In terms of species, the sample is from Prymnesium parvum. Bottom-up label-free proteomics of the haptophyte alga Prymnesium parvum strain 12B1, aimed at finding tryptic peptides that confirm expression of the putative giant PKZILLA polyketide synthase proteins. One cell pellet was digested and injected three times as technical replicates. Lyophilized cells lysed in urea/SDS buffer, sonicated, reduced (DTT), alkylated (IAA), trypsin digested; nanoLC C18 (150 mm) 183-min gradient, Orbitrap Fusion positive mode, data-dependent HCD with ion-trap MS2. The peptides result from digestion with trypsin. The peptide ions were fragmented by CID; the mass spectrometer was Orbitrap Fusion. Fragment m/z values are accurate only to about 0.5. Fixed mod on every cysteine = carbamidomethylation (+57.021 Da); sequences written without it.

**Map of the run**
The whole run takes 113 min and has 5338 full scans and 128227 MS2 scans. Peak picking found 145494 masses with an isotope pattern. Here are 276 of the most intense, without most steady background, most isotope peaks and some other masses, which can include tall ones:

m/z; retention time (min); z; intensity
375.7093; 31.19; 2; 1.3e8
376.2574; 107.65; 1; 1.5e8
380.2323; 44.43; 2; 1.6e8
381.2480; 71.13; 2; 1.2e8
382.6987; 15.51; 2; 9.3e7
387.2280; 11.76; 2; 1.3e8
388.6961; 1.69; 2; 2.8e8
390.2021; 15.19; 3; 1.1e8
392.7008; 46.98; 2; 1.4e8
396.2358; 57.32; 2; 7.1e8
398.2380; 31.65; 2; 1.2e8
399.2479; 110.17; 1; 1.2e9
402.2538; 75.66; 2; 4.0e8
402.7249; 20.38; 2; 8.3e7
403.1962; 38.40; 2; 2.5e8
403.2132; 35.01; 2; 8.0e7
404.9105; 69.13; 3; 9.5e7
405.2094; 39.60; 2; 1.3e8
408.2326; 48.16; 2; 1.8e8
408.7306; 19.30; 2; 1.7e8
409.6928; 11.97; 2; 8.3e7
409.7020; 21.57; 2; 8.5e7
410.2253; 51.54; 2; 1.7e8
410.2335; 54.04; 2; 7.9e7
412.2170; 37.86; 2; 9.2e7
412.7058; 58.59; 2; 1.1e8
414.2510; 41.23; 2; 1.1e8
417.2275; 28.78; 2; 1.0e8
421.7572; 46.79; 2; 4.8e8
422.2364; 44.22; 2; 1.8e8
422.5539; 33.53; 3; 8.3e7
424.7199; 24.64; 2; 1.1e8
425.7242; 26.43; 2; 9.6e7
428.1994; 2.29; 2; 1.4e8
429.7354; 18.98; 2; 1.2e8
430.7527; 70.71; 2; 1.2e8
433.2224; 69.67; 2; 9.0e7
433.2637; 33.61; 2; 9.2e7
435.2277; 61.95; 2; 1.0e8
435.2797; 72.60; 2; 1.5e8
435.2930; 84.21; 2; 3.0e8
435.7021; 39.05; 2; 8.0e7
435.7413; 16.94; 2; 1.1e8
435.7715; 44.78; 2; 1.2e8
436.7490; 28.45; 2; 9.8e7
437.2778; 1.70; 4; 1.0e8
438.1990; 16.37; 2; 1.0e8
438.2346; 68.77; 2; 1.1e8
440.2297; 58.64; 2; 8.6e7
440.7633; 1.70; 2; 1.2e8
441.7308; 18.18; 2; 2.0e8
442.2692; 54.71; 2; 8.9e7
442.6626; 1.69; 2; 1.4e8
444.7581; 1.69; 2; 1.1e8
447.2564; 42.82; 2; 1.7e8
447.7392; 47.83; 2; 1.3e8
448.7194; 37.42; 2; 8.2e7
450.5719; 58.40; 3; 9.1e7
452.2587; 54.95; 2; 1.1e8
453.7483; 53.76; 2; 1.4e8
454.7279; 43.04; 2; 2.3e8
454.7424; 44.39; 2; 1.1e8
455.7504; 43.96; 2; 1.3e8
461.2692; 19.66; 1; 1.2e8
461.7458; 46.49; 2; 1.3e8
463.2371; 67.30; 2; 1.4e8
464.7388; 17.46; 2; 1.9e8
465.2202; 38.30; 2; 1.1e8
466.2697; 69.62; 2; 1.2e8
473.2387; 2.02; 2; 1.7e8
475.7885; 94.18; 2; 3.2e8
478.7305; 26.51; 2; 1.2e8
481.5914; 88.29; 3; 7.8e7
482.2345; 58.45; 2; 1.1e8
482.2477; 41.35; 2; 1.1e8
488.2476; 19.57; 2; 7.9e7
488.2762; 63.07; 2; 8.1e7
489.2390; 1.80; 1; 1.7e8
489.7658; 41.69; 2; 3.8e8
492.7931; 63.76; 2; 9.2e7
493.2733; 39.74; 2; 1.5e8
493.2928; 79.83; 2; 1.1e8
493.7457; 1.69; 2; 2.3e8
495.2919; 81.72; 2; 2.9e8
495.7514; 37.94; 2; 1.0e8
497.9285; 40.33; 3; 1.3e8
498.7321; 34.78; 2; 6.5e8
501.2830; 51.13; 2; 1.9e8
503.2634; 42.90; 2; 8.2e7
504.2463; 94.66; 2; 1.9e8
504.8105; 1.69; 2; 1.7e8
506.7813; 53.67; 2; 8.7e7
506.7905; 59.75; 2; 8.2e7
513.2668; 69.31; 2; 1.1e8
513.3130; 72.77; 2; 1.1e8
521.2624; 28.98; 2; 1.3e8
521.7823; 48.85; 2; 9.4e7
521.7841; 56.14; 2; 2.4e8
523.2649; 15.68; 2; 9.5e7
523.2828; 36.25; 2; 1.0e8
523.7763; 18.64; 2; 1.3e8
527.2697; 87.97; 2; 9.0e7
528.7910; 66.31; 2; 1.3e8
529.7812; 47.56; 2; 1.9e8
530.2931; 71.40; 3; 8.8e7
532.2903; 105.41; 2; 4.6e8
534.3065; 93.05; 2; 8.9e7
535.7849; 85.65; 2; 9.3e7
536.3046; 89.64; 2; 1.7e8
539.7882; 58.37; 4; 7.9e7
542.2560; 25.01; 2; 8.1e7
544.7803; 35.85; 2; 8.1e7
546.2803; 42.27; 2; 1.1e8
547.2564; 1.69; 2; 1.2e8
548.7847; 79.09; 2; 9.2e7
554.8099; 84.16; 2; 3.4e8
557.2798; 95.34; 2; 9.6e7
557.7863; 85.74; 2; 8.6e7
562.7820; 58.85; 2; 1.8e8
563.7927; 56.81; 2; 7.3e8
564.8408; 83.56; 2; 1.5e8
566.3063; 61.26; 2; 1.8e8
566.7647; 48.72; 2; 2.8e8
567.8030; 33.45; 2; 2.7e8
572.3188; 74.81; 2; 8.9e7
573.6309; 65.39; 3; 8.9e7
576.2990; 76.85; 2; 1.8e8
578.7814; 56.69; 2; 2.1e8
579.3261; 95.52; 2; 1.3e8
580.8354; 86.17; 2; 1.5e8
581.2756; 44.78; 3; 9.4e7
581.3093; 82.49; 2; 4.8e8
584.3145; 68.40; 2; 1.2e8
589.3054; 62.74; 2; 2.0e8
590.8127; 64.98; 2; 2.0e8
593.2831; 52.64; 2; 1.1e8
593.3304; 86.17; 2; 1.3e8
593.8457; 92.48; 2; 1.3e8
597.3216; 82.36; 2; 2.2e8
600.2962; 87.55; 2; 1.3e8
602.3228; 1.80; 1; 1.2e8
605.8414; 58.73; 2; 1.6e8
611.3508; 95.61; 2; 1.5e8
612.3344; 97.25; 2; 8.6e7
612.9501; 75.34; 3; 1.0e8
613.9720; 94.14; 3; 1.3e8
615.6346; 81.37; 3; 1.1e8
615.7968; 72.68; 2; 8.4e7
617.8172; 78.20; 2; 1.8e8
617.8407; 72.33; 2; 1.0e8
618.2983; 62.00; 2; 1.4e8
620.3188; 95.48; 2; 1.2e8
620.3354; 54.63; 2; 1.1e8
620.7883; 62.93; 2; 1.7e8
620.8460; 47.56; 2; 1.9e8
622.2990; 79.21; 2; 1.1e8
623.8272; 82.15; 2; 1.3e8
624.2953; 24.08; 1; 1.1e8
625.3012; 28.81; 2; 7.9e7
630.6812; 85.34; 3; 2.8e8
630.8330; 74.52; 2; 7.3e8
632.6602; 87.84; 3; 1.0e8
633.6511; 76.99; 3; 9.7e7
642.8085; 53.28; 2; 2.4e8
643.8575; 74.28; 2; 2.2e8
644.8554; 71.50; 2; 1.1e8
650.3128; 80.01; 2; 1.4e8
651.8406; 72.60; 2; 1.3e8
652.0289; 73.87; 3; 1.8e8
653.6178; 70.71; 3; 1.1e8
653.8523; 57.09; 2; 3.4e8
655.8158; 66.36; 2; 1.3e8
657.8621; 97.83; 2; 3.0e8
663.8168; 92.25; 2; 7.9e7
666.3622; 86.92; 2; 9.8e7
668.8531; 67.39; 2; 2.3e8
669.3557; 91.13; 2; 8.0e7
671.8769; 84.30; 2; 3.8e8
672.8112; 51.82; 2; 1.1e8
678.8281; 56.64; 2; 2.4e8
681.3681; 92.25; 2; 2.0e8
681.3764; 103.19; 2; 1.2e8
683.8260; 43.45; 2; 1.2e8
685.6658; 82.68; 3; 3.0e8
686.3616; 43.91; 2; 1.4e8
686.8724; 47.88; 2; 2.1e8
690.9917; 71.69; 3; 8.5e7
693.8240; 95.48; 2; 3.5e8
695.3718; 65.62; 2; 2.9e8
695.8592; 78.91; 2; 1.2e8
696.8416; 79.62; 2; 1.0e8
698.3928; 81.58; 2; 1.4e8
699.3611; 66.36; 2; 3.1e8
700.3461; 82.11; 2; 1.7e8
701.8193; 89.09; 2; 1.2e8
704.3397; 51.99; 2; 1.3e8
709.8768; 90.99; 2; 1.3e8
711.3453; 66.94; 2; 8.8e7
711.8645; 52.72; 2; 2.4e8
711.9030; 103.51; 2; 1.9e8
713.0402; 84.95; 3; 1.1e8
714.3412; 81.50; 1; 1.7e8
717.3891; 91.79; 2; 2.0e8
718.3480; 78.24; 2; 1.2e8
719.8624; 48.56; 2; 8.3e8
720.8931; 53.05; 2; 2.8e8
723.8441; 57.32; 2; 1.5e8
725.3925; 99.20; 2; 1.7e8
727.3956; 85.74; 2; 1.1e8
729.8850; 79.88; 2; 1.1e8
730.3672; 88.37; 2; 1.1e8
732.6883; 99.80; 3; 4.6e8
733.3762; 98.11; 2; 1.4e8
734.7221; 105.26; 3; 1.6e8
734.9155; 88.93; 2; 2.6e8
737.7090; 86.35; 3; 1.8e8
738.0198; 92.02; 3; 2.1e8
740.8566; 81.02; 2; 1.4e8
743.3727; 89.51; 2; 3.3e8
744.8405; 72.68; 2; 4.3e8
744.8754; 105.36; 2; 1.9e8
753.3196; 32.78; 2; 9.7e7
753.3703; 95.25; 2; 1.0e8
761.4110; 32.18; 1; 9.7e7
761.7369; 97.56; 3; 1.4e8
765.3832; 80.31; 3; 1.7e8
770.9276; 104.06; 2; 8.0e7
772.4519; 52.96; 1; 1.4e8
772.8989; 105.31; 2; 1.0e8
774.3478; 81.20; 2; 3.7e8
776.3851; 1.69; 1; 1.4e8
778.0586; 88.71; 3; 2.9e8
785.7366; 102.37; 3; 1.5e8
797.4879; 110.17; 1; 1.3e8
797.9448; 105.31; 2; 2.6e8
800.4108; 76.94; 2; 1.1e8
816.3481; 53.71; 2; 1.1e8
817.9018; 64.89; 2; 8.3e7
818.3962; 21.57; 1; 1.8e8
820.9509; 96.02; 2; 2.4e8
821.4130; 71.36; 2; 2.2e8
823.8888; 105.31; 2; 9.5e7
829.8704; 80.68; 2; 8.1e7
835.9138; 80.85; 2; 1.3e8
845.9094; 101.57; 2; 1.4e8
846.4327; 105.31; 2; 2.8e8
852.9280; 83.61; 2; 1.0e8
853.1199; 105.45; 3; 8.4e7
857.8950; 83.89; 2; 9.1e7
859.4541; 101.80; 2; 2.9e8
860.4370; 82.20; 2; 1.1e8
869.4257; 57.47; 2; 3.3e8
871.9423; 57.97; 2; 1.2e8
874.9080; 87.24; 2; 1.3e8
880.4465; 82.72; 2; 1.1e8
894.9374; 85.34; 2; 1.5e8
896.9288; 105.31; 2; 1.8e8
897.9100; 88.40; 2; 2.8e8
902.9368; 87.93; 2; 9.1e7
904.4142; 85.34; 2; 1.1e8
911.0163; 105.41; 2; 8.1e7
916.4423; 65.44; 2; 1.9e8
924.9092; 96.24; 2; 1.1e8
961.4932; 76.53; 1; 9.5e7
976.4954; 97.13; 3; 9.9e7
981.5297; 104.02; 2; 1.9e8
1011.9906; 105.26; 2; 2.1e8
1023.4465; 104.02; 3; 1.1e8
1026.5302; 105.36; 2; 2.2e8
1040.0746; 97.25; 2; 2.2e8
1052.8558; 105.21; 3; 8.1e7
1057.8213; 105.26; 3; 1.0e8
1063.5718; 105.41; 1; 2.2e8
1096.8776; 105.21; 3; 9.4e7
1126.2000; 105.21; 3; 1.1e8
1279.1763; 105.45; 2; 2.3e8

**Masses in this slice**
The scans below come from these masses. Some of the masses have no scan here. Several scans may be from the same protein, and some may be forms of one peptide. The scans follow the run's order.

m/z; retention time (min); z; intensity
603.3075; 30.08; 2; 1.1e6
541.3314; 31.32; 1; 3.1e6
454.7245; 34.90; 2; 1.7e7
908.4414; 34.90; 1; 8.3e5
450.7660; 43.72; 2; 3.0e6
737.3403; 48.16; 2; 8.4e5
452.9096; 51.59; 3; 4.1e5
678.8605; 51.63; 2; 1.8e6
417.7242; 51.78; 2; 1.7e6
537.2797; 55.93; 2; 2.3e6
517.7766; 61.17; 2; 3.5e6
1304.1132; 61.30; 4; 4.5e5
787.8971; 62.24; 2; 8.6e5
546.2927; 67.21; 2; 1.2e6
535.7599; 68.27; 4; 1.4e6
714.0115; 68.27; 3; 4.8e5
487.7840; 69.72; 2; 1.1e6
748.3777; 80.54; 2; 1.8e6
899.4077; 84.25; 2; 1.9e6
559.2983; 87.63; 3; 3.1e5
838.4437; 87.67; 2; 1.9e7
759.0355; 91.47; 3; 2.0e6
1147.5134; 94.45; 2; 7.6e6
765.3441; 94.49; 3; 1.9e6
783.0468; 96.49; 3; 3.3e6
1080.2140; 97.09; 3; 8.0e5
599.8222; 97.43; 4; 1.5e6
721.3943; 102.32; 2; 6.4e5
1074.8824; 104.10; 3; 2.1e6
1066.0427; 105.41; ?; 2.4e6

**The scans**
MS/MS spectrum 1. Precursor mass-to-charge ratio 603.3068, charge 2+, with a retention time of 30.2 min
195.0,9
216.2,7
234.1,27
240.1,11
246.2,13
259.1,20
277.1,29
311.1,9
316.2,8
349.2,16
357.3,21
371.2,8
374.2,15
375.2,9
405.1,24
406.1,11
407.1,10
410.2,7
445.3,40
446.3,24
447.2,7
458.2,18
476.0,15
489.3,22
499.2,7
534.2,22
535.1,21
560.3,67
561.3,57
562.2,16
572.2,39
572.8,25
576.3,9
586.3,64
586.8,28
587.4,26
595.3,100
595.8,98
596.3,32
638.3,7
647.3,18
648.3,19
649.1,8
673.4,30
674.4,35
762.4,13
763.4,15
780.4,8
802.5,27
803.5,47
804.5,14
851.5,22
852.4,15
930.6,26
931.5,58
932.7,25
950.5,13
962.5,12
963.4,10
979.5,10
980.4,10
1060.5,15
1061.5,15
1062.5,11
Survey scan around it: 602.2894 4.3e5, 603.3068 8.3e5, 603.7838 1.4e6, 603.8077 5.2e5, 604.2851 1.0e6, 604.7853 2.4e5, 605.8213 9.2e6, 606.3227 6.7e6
Proposed peptide: not identified

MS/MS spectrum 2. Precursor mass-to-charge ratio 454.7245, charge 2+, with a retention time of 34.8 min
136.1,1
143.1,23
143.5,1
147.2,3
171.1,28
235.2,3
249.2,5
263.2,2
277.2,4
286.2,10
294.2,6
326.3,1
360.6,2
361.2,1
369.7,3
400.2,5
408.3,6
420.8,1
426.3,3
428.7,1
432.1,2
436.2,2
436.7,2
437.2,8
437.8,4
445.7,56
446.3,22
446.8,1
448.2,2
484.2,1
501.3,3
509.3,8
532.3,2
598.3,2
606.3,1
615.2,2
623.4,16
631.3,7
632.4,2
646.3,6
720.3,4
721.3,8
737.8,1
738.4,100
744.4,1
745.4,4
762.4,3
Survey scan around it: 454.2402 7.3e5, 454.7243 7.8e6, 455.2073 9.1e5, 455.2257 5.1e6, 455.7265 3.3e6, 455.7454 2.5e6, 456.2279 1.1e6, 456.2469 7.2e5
Proposed peptide: GLDNTNFK
Reliability: secure, 99%
Lower-ranked matches: n/a
Protein: fructose-bisphosphate aldolase (AB1Y20_009884, A0AB34K6M5)
Labelled peaks: a2 (143.1), y1 (147.2), b2 (171.1), y2-NH3 (277.2), b3 (286.2), y2 (294.2), y6++ (369.7), b4 (400.2), y3 (408.3), y7++ (426.3), precursor-H2O++ (445.7), b5 (501.3), y4 (509.3), b6-NH3 (598.3), y5 (623.4), y6-H2O (720.3), y6-NH3 (721.3), y6 (738.4), b7-NH3 (745.4), b7 (762.4)

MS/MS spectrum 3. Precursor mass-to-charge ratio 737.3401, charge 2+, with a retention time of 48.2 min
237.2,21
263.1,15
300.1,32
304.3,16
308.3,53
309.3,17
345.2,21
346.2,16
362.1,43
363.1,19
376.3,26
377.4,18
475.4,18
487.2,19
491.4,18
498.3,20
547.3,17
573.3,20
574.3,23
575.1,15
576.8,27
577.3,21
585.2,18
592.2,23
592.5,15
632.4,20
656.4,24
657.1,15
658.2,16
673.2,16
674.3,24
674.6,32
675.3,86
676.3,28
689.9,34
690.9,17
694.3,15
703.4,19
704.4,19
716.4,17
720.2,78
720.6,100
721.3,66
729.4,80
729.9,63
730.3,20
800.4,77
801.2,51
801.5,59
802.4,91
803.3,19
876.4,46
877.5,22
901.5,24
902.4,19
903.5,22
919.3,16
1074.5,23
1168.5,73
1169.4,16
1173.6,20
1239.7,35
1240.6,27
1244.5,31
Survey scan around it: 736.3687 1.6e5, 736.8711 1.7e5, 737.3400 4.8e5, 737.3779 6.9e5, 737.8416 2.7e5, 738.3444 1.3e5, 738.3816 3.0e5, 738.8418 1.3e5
Proposed peptide: no confident match

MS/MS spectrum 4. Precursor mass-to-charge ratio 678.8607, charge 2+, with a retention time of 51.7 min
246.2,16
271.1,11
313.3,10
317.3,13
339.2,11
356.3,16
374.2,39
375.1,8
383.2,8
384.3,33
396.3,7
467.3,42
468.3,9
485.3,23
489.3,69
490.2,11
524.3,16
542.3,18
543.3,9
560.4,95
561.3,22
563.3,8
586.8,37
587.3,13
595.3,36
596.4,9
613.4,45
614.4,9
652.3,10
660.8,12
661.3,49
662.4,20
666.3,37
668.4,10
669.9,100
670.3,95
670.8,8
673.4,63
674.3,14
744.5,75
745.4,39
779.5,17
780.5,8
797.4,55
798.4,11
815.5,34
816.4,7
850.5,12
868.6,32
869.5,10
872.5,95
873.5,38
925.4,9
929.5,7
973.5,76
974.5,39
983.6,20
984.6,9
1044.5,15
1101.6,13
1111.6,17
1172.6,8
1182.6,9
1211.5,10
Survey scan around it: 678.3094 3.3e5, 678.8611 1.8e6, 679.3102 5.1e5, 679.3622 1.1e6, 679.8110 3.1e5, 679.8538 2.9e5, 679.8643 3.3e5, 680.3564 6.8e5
Proposed peptide: LAAGATGAALADGAAR
Reliability: secure, 99%
Lower-ranked matches: n/a
Protein: DUF1995 domain-containing protein (AB1Y20_006883, A0AB34IZM8)
Labelled peaks: y2 (246.2), b4 (313.3), y3 (317.3), a5 or y4-H2O (356.3), y4 (374.2), y4 13C (375.1), b5 (384.3), b6-H2O (467.3), b6-H2O 13C (468.3), b6 (485.3), y5 (489.3), y5 13C (490.2), b7-H2O (524.3), b7 or y6-H2O (542.3), y6 (560.4), y6 13C (561.3), y14++ (586.8), b8-H2O (595.3), b8-H2O 13C (596.4), b8 (613.4), b8 13C (614.4), precursor-H2O++ (669.9), y7 (673.4), y7 13C (674.3), y8 (744.5), y8 13C (745.4), b10-H2O (779.5), b10-H2O 13C (780.5), b10 (797.4), y9 (815.5), y9 13C (816.4), b11-H2O (850.5), b11 (868.6), b11 13C (869.5), y10 (872.5), y10 13C (873.5), y11 (973.5), y11 13C (974.5), b12 (983.6), b12 13C (984.6), y12 (1044.5), y13 (1101.6), b14 (1111.6), y14 (1172.6), b15 (1182.6)

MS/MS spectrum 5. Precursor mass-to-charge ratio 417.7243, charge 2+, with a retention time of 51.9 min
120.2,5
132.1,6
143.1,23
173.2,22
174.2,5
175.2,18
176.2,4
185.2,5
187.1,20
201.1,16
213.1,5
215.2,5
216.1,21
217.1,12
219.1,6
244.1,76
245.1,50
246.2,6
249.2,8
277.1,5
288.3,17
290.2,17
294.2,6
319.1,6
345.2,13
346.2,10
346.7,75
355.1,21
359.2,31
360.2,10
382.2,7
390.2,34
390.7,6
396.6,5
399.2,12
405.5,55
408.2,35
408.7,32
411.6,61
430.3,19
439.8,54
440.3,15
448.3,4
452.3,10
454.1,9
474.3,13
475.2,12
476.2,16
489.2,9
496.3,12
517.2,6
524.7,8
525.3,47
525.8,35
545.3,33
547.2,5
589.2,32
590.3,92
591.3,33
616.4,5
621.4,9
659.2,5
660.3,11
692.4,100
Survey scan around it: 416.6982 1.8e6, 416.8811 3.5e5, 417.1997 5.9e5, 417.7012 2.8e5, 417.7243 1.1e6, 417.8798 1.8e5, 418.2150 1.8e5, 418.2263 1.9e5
Proposed peptide: AAFDAALR
Reliability: secure, 99%
Lower-ranked matches: n/a
Protein: DUF1995 domain-containing protein (AB1Y20_006883, A0AB34IZM8)
Labelled peaks: imm(F) (120.2), b2 (143.1), y1 (175.2), y2 (288.3), b3 (290.2), y6++ (346.7), y3 (359.2), y3 13C (360.2), precursor-H2O++ (408.7), y4 (430.3), a5 (448.3), b5 (476.2), y5 (545.3), b6 (547.2), b7 (660.3), y6 (692.4)

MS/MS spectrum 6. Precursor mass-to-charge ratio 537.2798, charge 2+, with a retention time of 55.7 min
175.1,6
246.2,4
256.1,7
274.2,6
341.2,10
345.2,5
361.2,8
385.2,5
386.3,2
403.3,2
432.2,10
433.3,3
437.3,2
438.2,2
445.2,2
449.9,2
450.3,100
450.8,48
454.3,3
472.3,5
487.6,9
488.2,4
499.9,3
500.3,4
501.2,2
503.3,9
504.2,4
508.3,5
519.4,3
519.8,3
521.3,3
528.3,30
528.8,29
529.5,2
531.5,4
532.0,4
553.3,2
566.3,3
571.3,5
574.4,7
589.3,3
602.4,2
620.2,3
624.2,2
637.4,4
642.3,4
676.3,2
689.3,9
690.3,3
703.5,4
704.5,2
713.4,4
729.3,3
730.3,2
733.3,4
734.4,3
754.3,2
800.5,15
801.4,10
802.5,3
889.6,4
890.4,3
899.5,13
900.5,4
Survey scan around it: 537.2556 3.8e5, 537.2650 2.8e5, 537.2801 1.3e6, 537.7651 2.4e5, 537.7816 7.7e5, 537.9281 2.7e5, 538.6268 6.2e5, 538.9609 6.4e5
Proposed peptide: SSPLDAAASVR
Reliability: secure, 99%
Lower-ranked matches: n/a
Protein: CBS domain-containing protein (AB1Y20_017020, A0AB34IC73)
Labelled peaks: y2 (274.2), y3 (361.2), b4 (385.2), y4 (432.2), y4 13C (433.3), y9++ (450.3), b5 (500.3), y5 (503.3), y5 13C (504.2), precursor-H2O++ (528.3), b6-H2O (553.3), b6 (571.3), y6 (574.4), b7-H2O (624.2), b7 (642.3), y7 (689.3), y7 13C (690.3), b8 (713.4), b9 (800.5), b9 13C (801.4), y9 or b10 (899.5)

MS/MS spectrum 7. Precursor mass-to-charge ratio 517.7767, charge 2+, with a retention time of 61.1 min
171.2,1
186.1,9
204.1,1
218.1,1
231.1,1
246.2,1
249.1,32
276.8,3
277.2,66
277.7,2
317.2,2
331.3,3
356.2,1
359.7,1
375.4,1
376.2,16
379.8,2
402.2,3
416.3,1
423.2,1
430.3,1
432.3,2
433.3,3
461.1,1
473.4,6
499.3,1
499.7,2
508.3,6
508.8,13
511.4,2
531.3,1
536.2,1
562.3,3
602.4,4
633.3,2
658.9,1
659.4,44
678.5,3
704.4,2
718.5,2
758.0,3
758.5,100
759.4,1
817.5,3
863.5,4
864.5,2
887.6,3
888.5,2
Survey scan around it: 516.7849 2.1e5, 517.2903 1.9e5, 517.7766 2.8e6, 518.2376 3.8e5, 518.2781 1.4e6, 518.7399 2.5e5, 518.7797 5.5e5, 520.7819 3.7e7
Proposed peptide: FEVGEAALAK
Reliability: secure, 99%
Lower-ranked matches: n/a
Protein: CBS domain-containing protein (AB1Y20_017020, A0AB34IC73)
Labelled peaks: a2 (249.1), b2 (277.2), y3 (331.3), b3 (376.2), y4 (402.2), b4 (433.3), y5 (473.4), precursor-H2O++ (508.8), b5 (562.3), y6 (602.4), b6 (633.3), y7 (659.4), y8 (758.5), y8 13C (759.4), b8 (817.5), y9 (887.6)

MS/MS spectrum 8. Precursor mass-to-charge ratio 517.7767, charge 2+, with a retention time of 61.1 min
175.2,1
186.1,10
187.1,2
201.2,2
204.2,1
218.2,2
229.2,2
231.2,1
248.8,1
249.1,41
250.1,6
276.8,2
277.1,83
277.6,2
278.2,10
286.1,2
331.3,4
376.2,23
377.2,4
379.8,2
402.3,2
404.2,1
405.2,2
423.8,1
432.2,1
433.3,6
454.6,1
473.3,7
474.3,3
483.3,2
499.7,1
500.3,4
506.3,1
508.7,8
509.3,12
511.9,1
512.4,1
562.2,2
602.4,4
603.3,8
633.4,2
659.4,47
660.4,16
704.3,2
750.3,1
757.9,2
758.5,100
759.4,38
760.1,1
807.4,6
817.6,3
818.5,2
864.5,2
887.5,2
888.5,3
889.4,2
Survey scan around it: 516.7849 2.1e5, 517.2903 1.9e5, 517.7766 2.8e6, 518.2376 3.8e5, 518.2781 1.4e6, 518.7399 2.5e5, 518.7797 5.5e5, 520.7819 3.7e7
Same precursor as scan 7 and at about the same time. The peaks in common include that scan's b8, y3, y4, y5, y6, y7, y8 and y9.
Proposed peptide: FEVGEAALAK
Reliability: secure, 99%
Lower-ranked matches: n/a
Protein: CBS domain-containing protein (AB1Y20_017020, A0AB34IC73)
Labelled peaks: y2-NH3 (201.2), y2 (218.2), a2 (249.1), b2 (277.1), y3 (331.3), b3 (376.2), b3 13C (377.2), y4 (402.3), a4 (405.2), b4 (433.3), y5 (473.3), y5 13C (474.3), b5 (562.2), y6 (602.4), b6 (633.4), y7 (659.4), y7 13C (660.4), b7 (704.3), y8 (758.5), y8 13C (759.4), b8 (817.6), b8 13C (818.5), y9 (887.5), b9 (888.5), b9 13C (889.4)

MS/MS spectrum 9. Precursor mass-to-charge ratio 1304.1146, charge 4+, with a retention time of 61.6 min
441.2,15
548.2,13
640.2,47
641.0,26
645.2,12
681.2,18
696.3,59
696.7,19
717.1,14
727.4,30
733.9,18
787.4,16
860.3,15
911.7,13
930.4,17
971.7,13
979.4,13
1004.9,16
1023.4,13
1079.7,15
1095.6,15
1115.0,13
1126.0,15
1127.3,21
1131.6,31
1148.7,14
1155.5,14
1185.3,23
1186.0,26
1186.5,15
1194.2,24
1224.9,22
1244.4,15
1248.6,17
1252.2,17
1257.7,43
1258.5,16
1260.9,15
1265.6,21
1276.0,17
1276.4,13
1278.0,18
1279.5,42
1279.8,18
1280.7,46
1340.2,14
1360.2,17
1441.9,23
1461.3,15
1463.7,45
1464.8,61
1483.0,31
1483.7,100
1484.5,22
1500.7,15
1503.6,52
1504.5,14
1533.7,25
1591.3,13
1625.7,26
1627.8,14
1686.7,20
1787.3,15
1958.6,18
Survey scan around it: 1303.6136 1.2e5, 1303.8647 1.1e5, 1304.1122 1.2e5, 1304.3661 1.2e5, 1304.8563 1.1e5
Proposed peptide: no peptide assigned

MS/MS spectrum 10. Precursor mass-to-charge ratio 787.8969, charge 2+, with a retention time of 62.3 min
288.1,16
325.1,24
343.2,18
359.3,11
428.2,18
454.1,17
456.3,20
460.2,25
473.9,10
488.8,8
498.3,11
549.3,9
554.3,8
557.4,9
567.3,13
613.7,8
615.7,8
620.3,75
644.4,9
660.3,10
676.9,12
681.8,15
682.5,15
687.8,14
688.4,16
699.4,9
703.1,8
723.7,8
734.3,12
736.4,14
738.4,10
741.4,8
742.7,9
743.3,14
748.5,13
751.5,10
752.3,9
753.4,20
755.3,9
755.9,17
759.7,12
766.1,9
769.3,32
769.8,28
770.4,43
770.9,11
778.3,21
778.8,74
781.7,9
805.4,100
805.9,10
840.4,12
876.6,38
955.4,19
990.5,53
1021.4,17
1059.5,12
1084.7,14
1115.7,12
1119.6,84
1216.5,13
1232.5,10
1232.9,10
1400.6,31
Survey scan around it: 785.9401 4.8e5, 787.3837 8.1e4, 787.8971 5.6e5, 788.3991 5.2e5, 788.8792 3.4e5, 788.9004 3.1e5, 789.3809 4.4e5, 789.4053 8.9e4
Proposed peptide: LSAAIENAGQCTALR
Reliability: secure, 99%
Lower-ranked matches: n/a
Protein: Uncharacterized protein (AB1Y20_018837, A0AB34JSH0)
Labelled peaks: y2 (288.1), b4-H2O (325.1), b4 (343.2), y3 (359.3), a5 (428.2), b5 (456.3), y4 (460.2), a6 (557.4), b6-H2O (567.3), y5 (620.3), y13++ (687.8), b7 (699.4), b8-NH3 (753.4), b8 (770.4), precursor-H2O++ (778.8), y7 (805.4), y8 (876.6), b10 (955.4), y9 (990.5), y10 (1119.6), b12 (1216.5), y11 (1232.5), b14 (1400.6)

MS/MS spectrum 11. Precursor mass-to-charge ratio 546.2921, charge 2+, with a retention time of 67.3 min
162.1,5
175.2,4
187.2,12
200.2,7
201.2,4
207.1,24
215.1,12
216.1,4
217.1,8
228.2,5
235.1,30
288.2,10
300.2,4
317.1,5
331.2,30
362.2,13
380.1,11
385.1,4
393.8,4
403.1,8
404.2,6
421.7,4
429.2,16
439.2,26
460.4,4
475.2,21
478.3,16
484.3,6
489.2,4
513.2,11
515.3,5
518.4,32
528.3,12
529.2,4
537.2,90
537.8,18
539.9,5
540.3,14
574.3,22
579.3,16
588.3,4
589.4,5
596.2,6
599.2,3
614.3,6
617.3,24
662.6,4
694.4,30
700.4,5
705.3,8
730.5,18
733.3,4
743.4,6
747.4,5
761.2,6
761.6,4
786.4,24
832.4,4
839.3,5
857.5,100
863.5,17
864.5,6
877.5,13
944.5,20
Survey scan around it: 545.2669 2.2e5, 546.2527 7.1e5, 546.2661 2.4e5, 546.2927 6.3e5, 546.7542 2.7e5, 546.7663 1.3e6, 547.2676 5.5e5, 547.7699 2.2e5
Proposed peptide: DVFLVNTQR
Reliability: secure, 99%
Lower-ranked matches: n/a
Protein: Plastid lipid-associated protein/fibrillin conserved domain-containing protein (AB1Y20_004121, A0AB34J918)
Labelled peaks: y1 (175.2), a2 (187.2), b2 (215.1), b3 (362.2), y3 (404.2), y7++ (439.2), b4 (475.2), y4 (518.4), precursor-H2O++ (537.2), b5 (574.3), y5-H2O (599.2), y5 (617.3), y6 (730.5), y7 (877.5)

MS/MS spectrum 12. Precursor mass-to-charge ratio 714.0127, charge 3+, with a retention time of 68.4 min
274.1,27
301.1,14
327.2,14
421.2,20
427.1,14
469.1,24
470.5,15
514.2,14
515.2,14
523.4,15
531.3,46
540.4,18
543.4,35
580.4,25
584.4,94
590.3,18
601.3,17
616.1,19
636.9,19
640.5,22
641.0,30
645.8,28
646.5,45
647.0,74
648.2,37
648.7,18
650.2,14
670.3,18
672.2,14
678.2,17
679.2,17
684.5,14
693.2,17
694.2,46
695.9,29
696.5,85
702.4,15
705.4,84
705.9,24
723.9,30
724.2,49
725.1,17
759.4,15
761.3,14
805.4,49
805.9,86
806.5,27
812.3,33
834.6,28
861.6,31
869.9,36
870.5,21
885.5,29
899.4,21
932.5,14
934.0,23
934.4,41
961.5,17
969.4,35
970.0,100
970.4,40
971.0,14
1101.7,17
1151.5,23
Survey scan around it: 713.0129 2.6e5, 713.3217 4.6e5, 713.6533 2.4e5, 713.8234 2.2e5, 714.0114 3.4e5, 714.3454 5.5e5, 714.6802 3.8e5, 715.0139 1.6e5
Proposed peptide: AMAEQYGVPVILHTDHCAK
Reliability: secure, 99%
Lower-ranked matches: n/a
Protein: fructose-bisphosphate aldolase (AB1Y20_009884, A0AB34K6M5)
Labelled peaks: b3 (274.1), b5-NH3 (514.2), y4 (515.2), b5 (531.3), b12++ or y11-H2O++ (636.9), y11++ (645.8), y17+++ (647.0), b6 (694.2), b13-H2O++ (696.5), b13++ (705.4), y13++ (724.2), y14++ (805.4), y15++ (869.9), y16++ (934.4), y17++ (969.4)

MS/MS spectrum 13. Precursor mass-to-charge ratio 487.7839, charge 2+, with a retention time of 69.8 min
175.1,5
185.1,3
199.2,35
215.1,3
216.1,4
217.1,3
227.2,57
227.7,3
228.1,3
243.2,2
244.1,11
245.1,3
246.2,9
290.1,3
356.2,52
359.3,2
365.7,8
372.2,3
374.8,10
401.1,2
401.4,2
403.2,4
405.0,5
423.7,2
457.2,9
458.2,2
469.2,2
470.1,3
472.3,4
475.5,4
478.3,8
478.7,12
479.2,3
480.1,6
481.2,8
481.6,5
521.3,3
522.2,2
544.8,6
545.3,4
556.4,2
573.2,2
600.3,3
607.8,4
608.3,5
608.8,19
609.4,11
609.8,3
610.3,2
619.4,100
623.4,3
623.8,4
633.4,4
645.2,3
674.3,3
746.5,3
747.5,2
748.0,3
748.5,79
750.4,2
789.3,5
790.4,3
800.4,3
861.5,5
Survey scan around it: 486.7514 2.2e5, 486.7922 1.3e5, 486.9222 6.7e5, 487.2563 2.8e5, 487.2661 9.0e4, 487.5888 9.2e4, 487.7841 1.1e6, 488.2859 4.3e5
Proposed peptide: LLEPYLAR
Reliability: secure, 99%
Lower-ranked matches: n/a
Protein: DUF1995 domain-containing protein (AB1Y20_006883, A0AB34IZM8)
Labelled peaks: y1 (175.1), a2 (199.2), b2 (227.2), y2 (246.2), b3 (356.2), y3 (359.3), y6-H2O++ (365.7), y6++ (374.8), precursor-H2O++ (478.7), y5 (619.4), y6 (748.5), b7 (800.4), y7 (861.5)

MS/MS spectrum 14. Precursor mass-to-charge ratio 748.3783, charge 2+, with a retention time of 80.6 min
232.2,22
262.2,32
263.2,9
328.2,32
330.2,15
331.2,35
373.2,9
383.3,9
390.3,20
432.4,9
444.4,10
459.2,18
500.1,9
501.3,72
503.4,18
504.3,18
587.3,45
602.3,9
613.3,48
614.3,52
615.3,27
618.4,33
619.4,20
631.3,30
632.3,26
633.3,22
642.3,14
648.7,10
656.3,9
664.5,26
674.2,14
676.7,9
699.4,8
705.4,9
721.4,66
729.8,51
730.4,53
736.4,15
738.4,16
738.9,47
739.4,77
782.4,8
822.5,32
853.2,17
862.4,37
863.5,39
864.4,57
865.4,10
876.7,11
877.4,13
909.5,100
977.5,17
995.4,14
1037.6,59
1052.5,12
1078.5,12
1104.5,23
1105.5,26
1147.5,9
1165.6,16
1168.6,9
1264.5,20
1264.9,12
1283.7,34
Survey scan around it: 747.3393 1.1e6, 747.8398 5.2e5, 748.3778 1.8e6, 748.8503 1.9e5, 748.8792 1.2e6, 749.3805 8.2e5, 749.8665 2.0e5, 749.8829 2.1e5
Proposed peptide: LVDMQSTGYGLVGR
Reliability: secure, 99%
Lower-ranked matches: n/a
Protein: DUF1995 domain-containing protein (AB1Y20_006883, A0AB34IZM8)
Labelled peaks: y2 (232.2), b3 (328.2), y3 (331.2), y4 (444.4), b4 (459.2), y5 (501.3), b5 (587.3), y12++ (642.3), b6-H2O (656.3), y6 (664.5), b6 (674.2), y7 (721.4), precursor-H2O++ (739.4), y8 (822.5), y9 (909.5), b9-H2O (977.5), b9 (995.4), y10 (1037.6), b10 (1052.5), b11-H2O (1147.5), b11 (1165.6), y11 (1168.6), b12 (1264.5), y12 (1283.7)

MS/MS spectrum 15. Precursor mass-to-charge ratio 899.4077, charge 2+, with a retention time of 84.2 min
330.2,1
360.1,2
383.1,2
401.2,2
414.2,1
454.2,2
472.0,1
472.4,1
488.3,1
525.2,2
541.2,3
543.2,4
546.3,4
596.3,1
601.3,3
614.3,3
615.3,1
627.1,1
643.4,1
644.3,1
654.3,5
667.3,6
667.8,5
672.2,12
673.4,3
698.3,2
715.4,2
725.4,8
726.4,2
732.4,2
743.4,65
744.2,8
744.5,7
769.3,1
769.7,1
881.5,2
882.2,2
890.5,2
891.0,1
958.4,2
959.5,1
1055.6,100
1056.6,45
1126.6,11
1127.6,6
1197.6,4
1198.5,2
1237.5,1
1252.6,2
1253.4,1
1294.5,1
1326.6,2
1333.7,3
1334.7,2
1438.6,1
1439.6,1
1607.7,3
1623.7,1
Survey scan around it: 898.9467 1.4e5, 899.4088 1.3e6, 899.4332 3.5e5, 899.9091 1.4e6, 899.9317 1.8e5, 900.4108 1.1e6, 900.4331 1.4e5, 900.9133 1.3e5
Proposed peptide: AAEEAEAAPPEWWGGAR
Reliability: secure, 99%
Lower-ranked matches: n/a
Protein: CBS domain-containing protein (AB1Y20_017020, A0AB34IC73)
Labelled peaks: b4 (401.2), b5-H2O (454.2), y5 (546.3), b6 (601.3), b7-H2O (654.3), b7 (672.2), b7 13C (673.4), b8-H2O (725.4), b8-H2O 13C (726.4), y6 (732.4), b8 (743.4), b8 13C (744.2), precursor-H2O++ (890.5), y9 (1055.6), y9 13C (1056.6), y10 (1126.6), y10 13C (1127.6), y11 (1197.6), y11 13C (1198.5), b12 (1252.6), b13 (1438.6), b16 (1623.7)

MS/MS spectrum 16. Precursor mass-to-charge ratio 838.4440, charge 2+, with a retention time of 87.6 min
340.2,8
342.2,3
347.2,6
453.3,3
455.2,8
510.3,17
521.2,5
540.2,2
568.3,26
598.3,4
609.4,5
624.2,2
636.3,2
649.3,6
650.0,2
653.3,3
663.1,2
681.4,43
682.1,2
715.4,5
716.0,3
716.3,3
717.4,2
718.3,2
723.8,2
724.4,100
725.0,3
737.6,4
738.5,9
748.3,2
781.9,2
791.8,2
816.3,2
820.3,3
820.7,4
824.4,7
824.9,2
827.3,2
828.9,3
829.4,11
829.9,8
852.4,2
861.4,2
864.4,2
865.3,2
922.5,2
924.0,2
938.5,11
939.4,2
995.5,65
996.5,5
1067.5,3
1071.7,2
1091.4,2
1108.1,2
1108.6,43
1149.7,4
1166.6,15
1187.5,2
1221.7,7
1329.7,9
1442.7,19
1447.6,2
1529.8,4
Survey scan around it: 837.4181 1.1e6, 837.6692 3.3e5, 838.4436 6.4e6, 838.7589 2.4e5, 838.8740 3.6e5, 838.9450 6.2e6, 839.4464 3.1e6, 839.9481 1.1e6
Proposed peptide: LDPEILGNSQVYISK
Reliability: secure, 99%
Lower-ranked matches: n/a
Protein: fructose-bisphosphate aldolase (AB1Y20_009884, A0AB34K6M5)
Labelled peaks: y3 (347.2), b4 (455.2), y4 (510.3), b5 (568.3), y5 (609.4), b6 (681.4), y13-H2O++ (715.4), y13++ (724.4), y6 (737.6), b7 (738.5), precursor-H2O++ (829.4), b8 (852.4), y8 (938.5), y9 (995.5), y9 13C (996.5), b10 (1067.5), y10 (1108.6), b11-NH3 (1149.7), b11 (1166.6), y11 (1221.7), b12 (1329.7), b13 (1442.7), b14 (1529.8)

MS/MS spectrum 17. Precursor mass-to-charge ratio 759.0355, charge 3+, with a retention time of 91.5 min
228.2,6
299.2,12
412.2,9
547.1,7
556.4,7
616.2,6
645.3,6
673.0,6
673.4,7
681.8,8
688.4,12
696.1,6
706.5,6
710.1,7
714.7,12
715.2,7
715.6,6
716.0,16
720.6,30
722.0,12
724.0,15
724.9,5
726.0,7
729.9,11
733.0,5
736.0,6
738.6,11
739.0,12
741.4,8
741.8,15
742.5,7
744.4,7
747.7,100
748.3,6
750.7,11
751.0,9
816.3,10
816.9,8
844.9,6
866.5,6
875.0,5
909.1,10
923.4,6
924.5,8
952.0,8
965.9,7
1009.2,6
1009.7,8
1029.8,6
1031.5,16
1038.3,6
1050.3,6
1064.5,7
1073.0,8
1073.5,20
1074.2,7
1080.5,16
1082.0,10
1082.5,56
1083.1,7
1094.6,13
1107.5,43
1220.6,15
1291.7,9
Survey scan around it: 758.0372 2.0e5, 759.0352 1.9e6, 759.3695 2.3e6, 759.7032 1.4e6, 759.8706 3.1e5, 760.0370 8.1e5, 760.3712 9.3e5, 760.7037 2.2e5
Proposed peptide: unidentified

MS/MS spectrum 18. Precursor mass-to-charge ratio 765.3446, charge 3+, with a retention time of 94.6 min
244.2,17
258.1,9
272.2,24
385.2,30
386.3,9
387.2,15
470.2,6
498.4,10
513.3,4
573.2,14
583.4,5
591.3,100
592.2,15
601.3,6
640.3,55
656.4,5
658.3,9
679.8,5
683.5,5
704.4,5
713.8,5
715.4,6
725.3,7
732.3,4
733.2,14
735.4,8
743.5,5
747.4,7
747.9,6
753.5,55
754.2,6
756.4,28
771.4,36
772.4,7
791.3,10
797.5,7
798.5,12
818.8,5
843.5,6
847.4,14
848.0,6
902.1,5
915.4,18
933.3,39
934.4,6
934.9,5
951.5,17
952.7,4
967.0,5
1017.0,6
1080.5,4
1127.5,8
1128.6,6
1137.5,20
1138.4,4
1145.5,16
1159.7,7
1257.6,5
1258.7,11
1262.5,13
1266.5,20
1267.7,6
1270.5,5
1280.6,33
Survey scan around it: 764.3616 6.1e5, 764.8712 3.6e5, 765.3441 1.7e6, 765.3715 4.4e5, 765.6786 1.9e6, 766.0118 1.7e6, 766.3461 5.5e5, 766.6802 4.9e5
Proposed peptide: SVADDLGIPCEGECSLPSYPK
Reliability: secure, 99%
Lower-ranked matches: n/a
Protein: fructose-bisphosphate aldolase (AB1Y20_009884, A0AB34K6M5)
Labelled peaks: y2 (244.2), b3 (258.1), b5-H2O (470.2), a6 or y5-H2O (573.2), y5 (591.3), y5 13C (592.2), b6 (601.3), b7-H2O (640.3), b7 (658.3), y6 (704.4), y12++ (713.8), b8-H2O or y13-H2O++ (753.5), b8 (771.4), b8 13C (772.4), y7 (791.3), y14++ (818.8), b16-H2O++ (843.5), y15++ (847.4), y8 (951.5), y8 13C (952.7), b19-H2O++ (1017.0), y9 (1080.5), y10 (1137.5), y10 13C (1138.4), y11 (1266.5), y11 13C (1267.7)

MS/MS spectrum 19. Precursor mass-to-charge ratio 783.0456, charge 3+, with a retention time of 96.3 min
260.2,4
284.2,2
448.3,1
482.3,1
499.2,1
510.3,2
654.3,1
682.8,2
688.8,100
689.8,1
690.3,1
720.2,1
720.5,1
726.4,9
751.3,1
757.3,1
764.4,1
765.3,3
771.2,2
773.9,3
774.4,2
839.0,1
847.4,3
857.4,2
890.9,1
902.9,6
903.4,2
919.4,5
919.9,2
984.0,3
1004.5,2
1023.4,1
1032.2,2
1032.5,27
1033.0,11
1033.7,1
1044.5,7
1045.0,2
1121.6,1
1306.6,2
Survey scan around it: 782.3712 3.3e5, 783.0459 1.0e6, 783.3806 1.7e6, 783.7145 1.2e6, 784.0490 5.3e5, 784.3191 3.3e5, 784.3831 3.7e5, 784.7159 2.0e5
Proposed peptide: LGLPEGSQPMSFVFHGGSGSDIK
Reliability: probable, 90%
Lower-ranked matches: n/a
Protein: fructose-bisphosphate aldolase (AB1Y20_009884, A0AB34K6M5)
Labelled peaks: y2 (260.2), b3 (284.2), b5 (510.3), y20+++ (688.8), b8-NH3 (765.3), y15-H2O++ (774.4), y16++ (847.4), y18++ (919.4), y19++ (984.0), y10 (1004.5), y20++ (1032.5), b21++ (1044.5)

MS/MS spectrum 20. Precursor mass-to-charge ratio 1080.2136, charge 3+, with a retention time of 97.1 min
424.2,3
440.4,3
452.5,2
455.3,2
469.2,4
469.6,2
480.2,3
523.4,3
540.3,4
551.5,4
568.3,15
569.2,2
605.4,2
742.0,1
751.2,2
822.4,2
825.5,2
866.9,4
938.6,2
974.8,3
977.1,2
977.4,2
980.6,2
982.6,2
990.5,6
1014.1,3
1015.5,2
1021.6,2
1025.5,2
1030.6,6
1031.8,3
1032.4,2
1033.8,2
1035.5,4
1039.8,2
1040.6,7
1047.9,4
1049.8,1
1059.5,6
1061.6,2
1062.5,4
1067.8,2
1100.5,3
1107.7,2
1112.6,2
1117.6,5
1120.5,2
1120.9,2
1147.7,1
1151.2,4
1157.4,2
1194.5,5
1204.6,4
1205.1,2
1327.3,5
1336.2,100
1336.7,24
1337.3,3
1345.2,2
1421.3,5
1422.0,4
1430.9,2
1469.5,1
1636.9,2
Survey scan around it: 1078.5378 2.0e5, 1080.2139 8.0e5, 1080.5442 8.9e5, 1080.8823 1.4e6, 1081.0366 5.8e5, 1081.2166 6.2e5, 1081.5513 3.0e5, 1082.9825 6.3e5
Proposed peptide: VVAQGLPADSTPLSAVMTPRPDTM(ox)LPTDSVR
Reliability: probable, 85%
Lower-ranked matches: VVAQGLPADSTPLSAVM(ox)TPRPDTMLPTDSVR - outside chance, 5%
The peaks do not settle the modification site.
Protein: CBS domain-containing protein (AB1Y20_017020, A0AB34IC73)
Labelled peaks, taking the likeliest candidate: a6 (540.3), b6 (568.3), b6 13C (569.2), y15++ (866.9), b11-H2O (1021.6), y9 (1035.5), y20++ (1100.5), y21++ (1151.2), y22++ (1194.5), y25-H2O++ (1327.3), y25++ (1336.2), b14 (1336.7), y27++ (1421.3)

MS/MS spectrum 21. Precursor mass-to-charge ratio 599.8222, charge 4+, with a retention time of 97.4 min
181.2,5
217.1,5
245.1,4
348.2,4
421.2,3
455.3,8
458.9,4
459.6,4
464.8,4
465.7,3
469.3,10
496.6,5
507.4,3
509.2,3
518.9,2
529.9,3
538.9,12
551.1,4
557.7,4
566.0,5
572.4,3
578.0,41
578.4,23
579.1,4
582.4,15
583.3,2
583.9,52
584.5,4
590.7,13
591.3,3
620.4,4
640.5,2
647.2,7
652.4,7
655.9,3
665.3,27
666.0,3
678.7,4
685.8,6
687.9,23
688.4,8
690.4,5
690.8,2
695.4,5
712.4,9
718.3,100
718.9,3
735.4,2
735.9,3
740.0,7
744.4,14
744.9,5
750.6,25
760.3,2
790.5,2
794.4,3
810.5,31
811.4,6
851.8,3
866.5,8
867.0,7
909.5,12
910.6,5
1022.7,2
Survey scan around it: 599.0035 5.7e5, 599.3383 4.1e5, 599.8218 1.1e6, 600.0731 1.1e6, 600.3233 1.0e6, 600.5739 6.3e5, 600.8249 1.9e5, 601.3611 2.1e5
Proposed peptide: M(ox)PPSVHPGVVTGQALVDLLNHAK
Reliability: secure, 99%
Lower-ranked matches: n/a
Protein: fructose-bisphosphate aldolase (AB1Y20_009884, A0AB34K6M5)
Labelled peaks: a2 (217.1), b2 (245.1), y6++ (348.2), y4 (469.3), y17+++ (578.0), y5 (582.4), y5 13C (583.3), b13++ (652.4), b6 (665.3), b14++ (687.9), y13++ (690.4), y6 (695.4), y21-H2O+++ or y21-NH3+++ (712.4), y21+++ (718.3), y14++ (740.0), b15++ or b7-H2O (744.4), y22+++ (750.6), y7 (810.5), y7 13C (811.4), y17++ (866.5), y8 (909.5), y8 13C (910.6), y9 (1022.7)

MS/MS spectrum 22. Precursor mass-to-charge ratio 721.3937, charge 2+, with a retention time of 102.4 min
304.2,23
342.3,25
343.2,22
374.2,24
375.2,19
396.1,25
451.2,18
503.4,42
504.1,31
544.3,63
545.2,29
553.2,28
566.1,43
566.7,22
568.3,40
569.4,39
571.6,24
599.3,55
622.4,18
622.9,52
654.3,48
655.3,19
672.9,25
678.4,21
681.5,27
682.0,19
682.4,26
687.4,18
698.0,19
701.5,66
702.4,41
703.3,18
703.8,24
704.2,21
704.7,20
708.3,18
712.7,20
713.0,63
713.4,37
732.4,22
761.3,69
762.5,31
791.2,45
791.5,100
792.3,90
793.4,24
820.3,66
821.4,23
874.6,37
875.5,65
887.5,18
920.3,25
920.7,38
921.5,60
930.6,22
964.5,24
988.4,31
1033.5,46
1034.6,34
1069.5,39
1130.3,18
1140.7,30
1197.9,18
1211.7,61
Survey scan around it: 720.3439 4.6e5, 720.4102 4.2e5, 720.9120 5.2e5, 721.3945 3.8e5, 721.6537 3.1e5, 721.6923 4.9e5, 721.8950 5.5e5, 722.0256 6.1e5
Proposed peptide: LLDLLLEEEAAGR
Reliability: probable, 90%
Lower-ranked matches: n/a
Protein: Uncharacterized protein (AB1Y20_018837, A0AB34JSH0)
Labelled peaks: b3 (342.3), y4 (374.2), y5 (503.4), b5 (568.3), b6 (681.5), precursor-H2O++ (712.7), y7 (761.3), y7 13C (762.5), y8 (874.6)

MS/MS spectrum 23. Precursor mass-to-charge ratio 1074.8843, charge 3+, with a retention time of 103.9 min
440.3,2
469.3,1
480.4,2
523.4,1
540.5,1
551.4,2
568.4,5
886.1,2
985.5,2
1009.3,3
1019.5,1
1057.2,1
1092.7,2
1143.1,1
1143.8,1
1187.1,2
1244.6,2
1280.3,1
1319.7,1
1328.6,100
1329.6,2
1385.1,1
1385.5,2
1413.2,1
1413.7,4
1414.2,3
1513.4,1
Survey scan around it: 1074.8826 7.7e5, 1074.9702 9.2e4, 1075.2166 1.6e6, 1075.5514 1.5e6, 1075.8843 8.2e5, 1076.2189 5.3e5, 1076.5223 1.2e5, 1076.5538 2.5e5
Relative to scan 20, the neutral mass is about 15.99 Da lighter. Shared peaks include that scan's b6. Shifted by that mass, divided by the ion's charge: scan 20's y25++ to 1328.6, y27++ to 1413.7.
Proposed peptide: VVAQGLPADSTPLSAVMTPRPDTMLPTDSVR
Reliability: uncertain, 60%
Lower-ranked matches: n/a
Protein: CBS domain-containing protein (AB1Y20_017020, A0AB34IC73), if the peptide is right
Labelled peaks: b6 (568.4), y28+++ (985.5), y29+++ (1009.3), y22++ (1187.1), y25++ (1328.6), y27++ (1413.7)

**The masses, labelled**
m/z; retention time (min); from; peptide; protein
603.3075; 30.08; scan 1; unlabelled; -
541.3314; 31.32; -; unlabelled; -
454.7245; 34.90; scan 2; GLDNTNFK; fructose-bisphosphate aldolase (A0AB34K6M5)
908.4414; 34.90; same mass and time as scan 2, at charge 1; GLDNTNFK; fructose-bisphosphate aldolase (A0AB34K6M5)
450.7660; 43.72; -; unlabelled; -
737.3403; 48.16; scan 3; unlabelled; -
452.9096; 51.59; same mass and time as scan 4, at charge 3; LAAGATGAALADGAAR; DUF1995 domain-containing protein (A0AB34IZM8)
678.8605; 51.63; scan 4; LAAGATGAALADGAAR; DUF1995 domain-containing protein (A0AB34IZM8)
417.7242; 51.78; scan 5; AAFDAALR; DUF1995 domain-containing protein (A0AB34IZM8)
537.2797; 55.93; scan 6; SSPLDAAASVR; CBS domain-containing protein (A0AB34IC73)
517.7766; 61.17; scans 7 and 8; FEVGEAALAK; CBS domain-containing protein (A0AB34IC73)
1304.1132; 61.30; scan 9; unlabelled; -
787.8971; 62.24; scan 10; LSAAIENAGQCTALR; Uncharacterized protein (A0AB34JSH0)
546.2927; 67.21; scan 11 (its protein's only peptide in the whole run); DVFLVNTQR; Plastid lipid-associated protein/fibrillin conserved domain-containing protein (A0AB34J918) (rests on one peptide)
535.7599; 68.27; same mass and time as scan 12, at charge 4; AMAEQYGVPVILHTDHCAK; fructose-bisphosphate aldolase (A0AB34K6M5)
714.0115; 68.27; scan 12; AMAEQYGVPVILHTDHCAK; fructose-bisphosphate aldolase (A0AB34K6M5)
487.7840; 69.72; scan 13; LLEPYLAR; DUF1995 domain-containing protein (A0AB34IZM8)
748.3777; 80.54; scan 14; LVDMQSTGYGLVGR; DUF1995 domain-containing protein (A0AB34IZM8)
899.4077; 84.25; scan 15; AAEEAEAAPPEWWGGAR; CBS domain-containing protein (A0AB34IC73)
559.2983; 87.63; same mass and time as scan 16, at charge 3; LDPEILGNSQVYISK; fructose-bisphosphate aldolase (A0AB34K6M5)
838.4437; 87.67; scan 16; LDPEILGNSQVYISK; fructose-bisphosphate aldolase (A0AB34K6M5)
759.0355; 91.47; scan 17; unlabelled; -
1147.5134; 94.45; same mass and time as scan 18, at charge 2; SVADDLGIPCEGECSLPSYPK; fructose-bisphosphate aldolase (A0AB34K6M5)
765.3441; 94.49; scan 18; SVADDLGIPCEGECSLPSYPK; fructose-bisphosphate aldolase (A0AB34K6M5)
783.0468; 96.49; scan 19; LGLPEGSQPMSFVFHGGSGSDIK; fructose-bisphosphate aldolase (A0AB34K6M5)
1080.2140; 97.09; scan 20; VVAQGLPADSTPLSAVMTPRPDTM(ox)LPTDSVR (site uncertain); CBS domain-containing protein (A0AB34IC73)
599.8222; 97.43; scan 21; M(ox)PPSVHPGVVTGQALVDLLNHAK; fructose-bisphosphate aldolase (A0AB34K6M5)
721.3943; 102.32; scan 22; LLDLLLEEEAAGR; Uncharacterized protein (A0AB34JSH0)
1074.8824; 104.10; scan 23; VVAQGLPADSTPLSAVMTPRPDTMLPTDSVR (uncertain); CBS domain-containing protein (A0AB34IC73), if the peptide is right
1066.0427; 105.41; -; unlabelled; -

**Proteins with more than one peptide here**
- Scans 2, 12, 16, 18, 19 and 21: 6 peptides of fructose-bisphosphate aldolase (AB1Y20_009884, A0AB34K6M5). These scans cover residues 39-82, 129-136, 151-169, 292-306 and 308-330 of its 444 residues.
- Scans 4, 5, 13 and 14: 4 peptides of DUF1995 domain-containing protein (AB1Y20_006883, A0AB34IZM8). These scans cover residues 39-46, 88-103, 126-133 and 226-239 of its 327 residues.
- Scans 6, 7, 8, 15 and 20: 4 peptides of CBS domain-containing protein (AB1Y20_017020, A0AB34IC73). These scans cover residues 215-225, 260-290, 434-450 and 472-481 of its 508 residues. Scan 23 may belong here too.
- Scans 10 and 22: 2 peptides of Uncharacterized protein (AB1Y20_018837, A0AB34JSH0). These scans cover residues 174-186 and 322-336 of its 718 residues.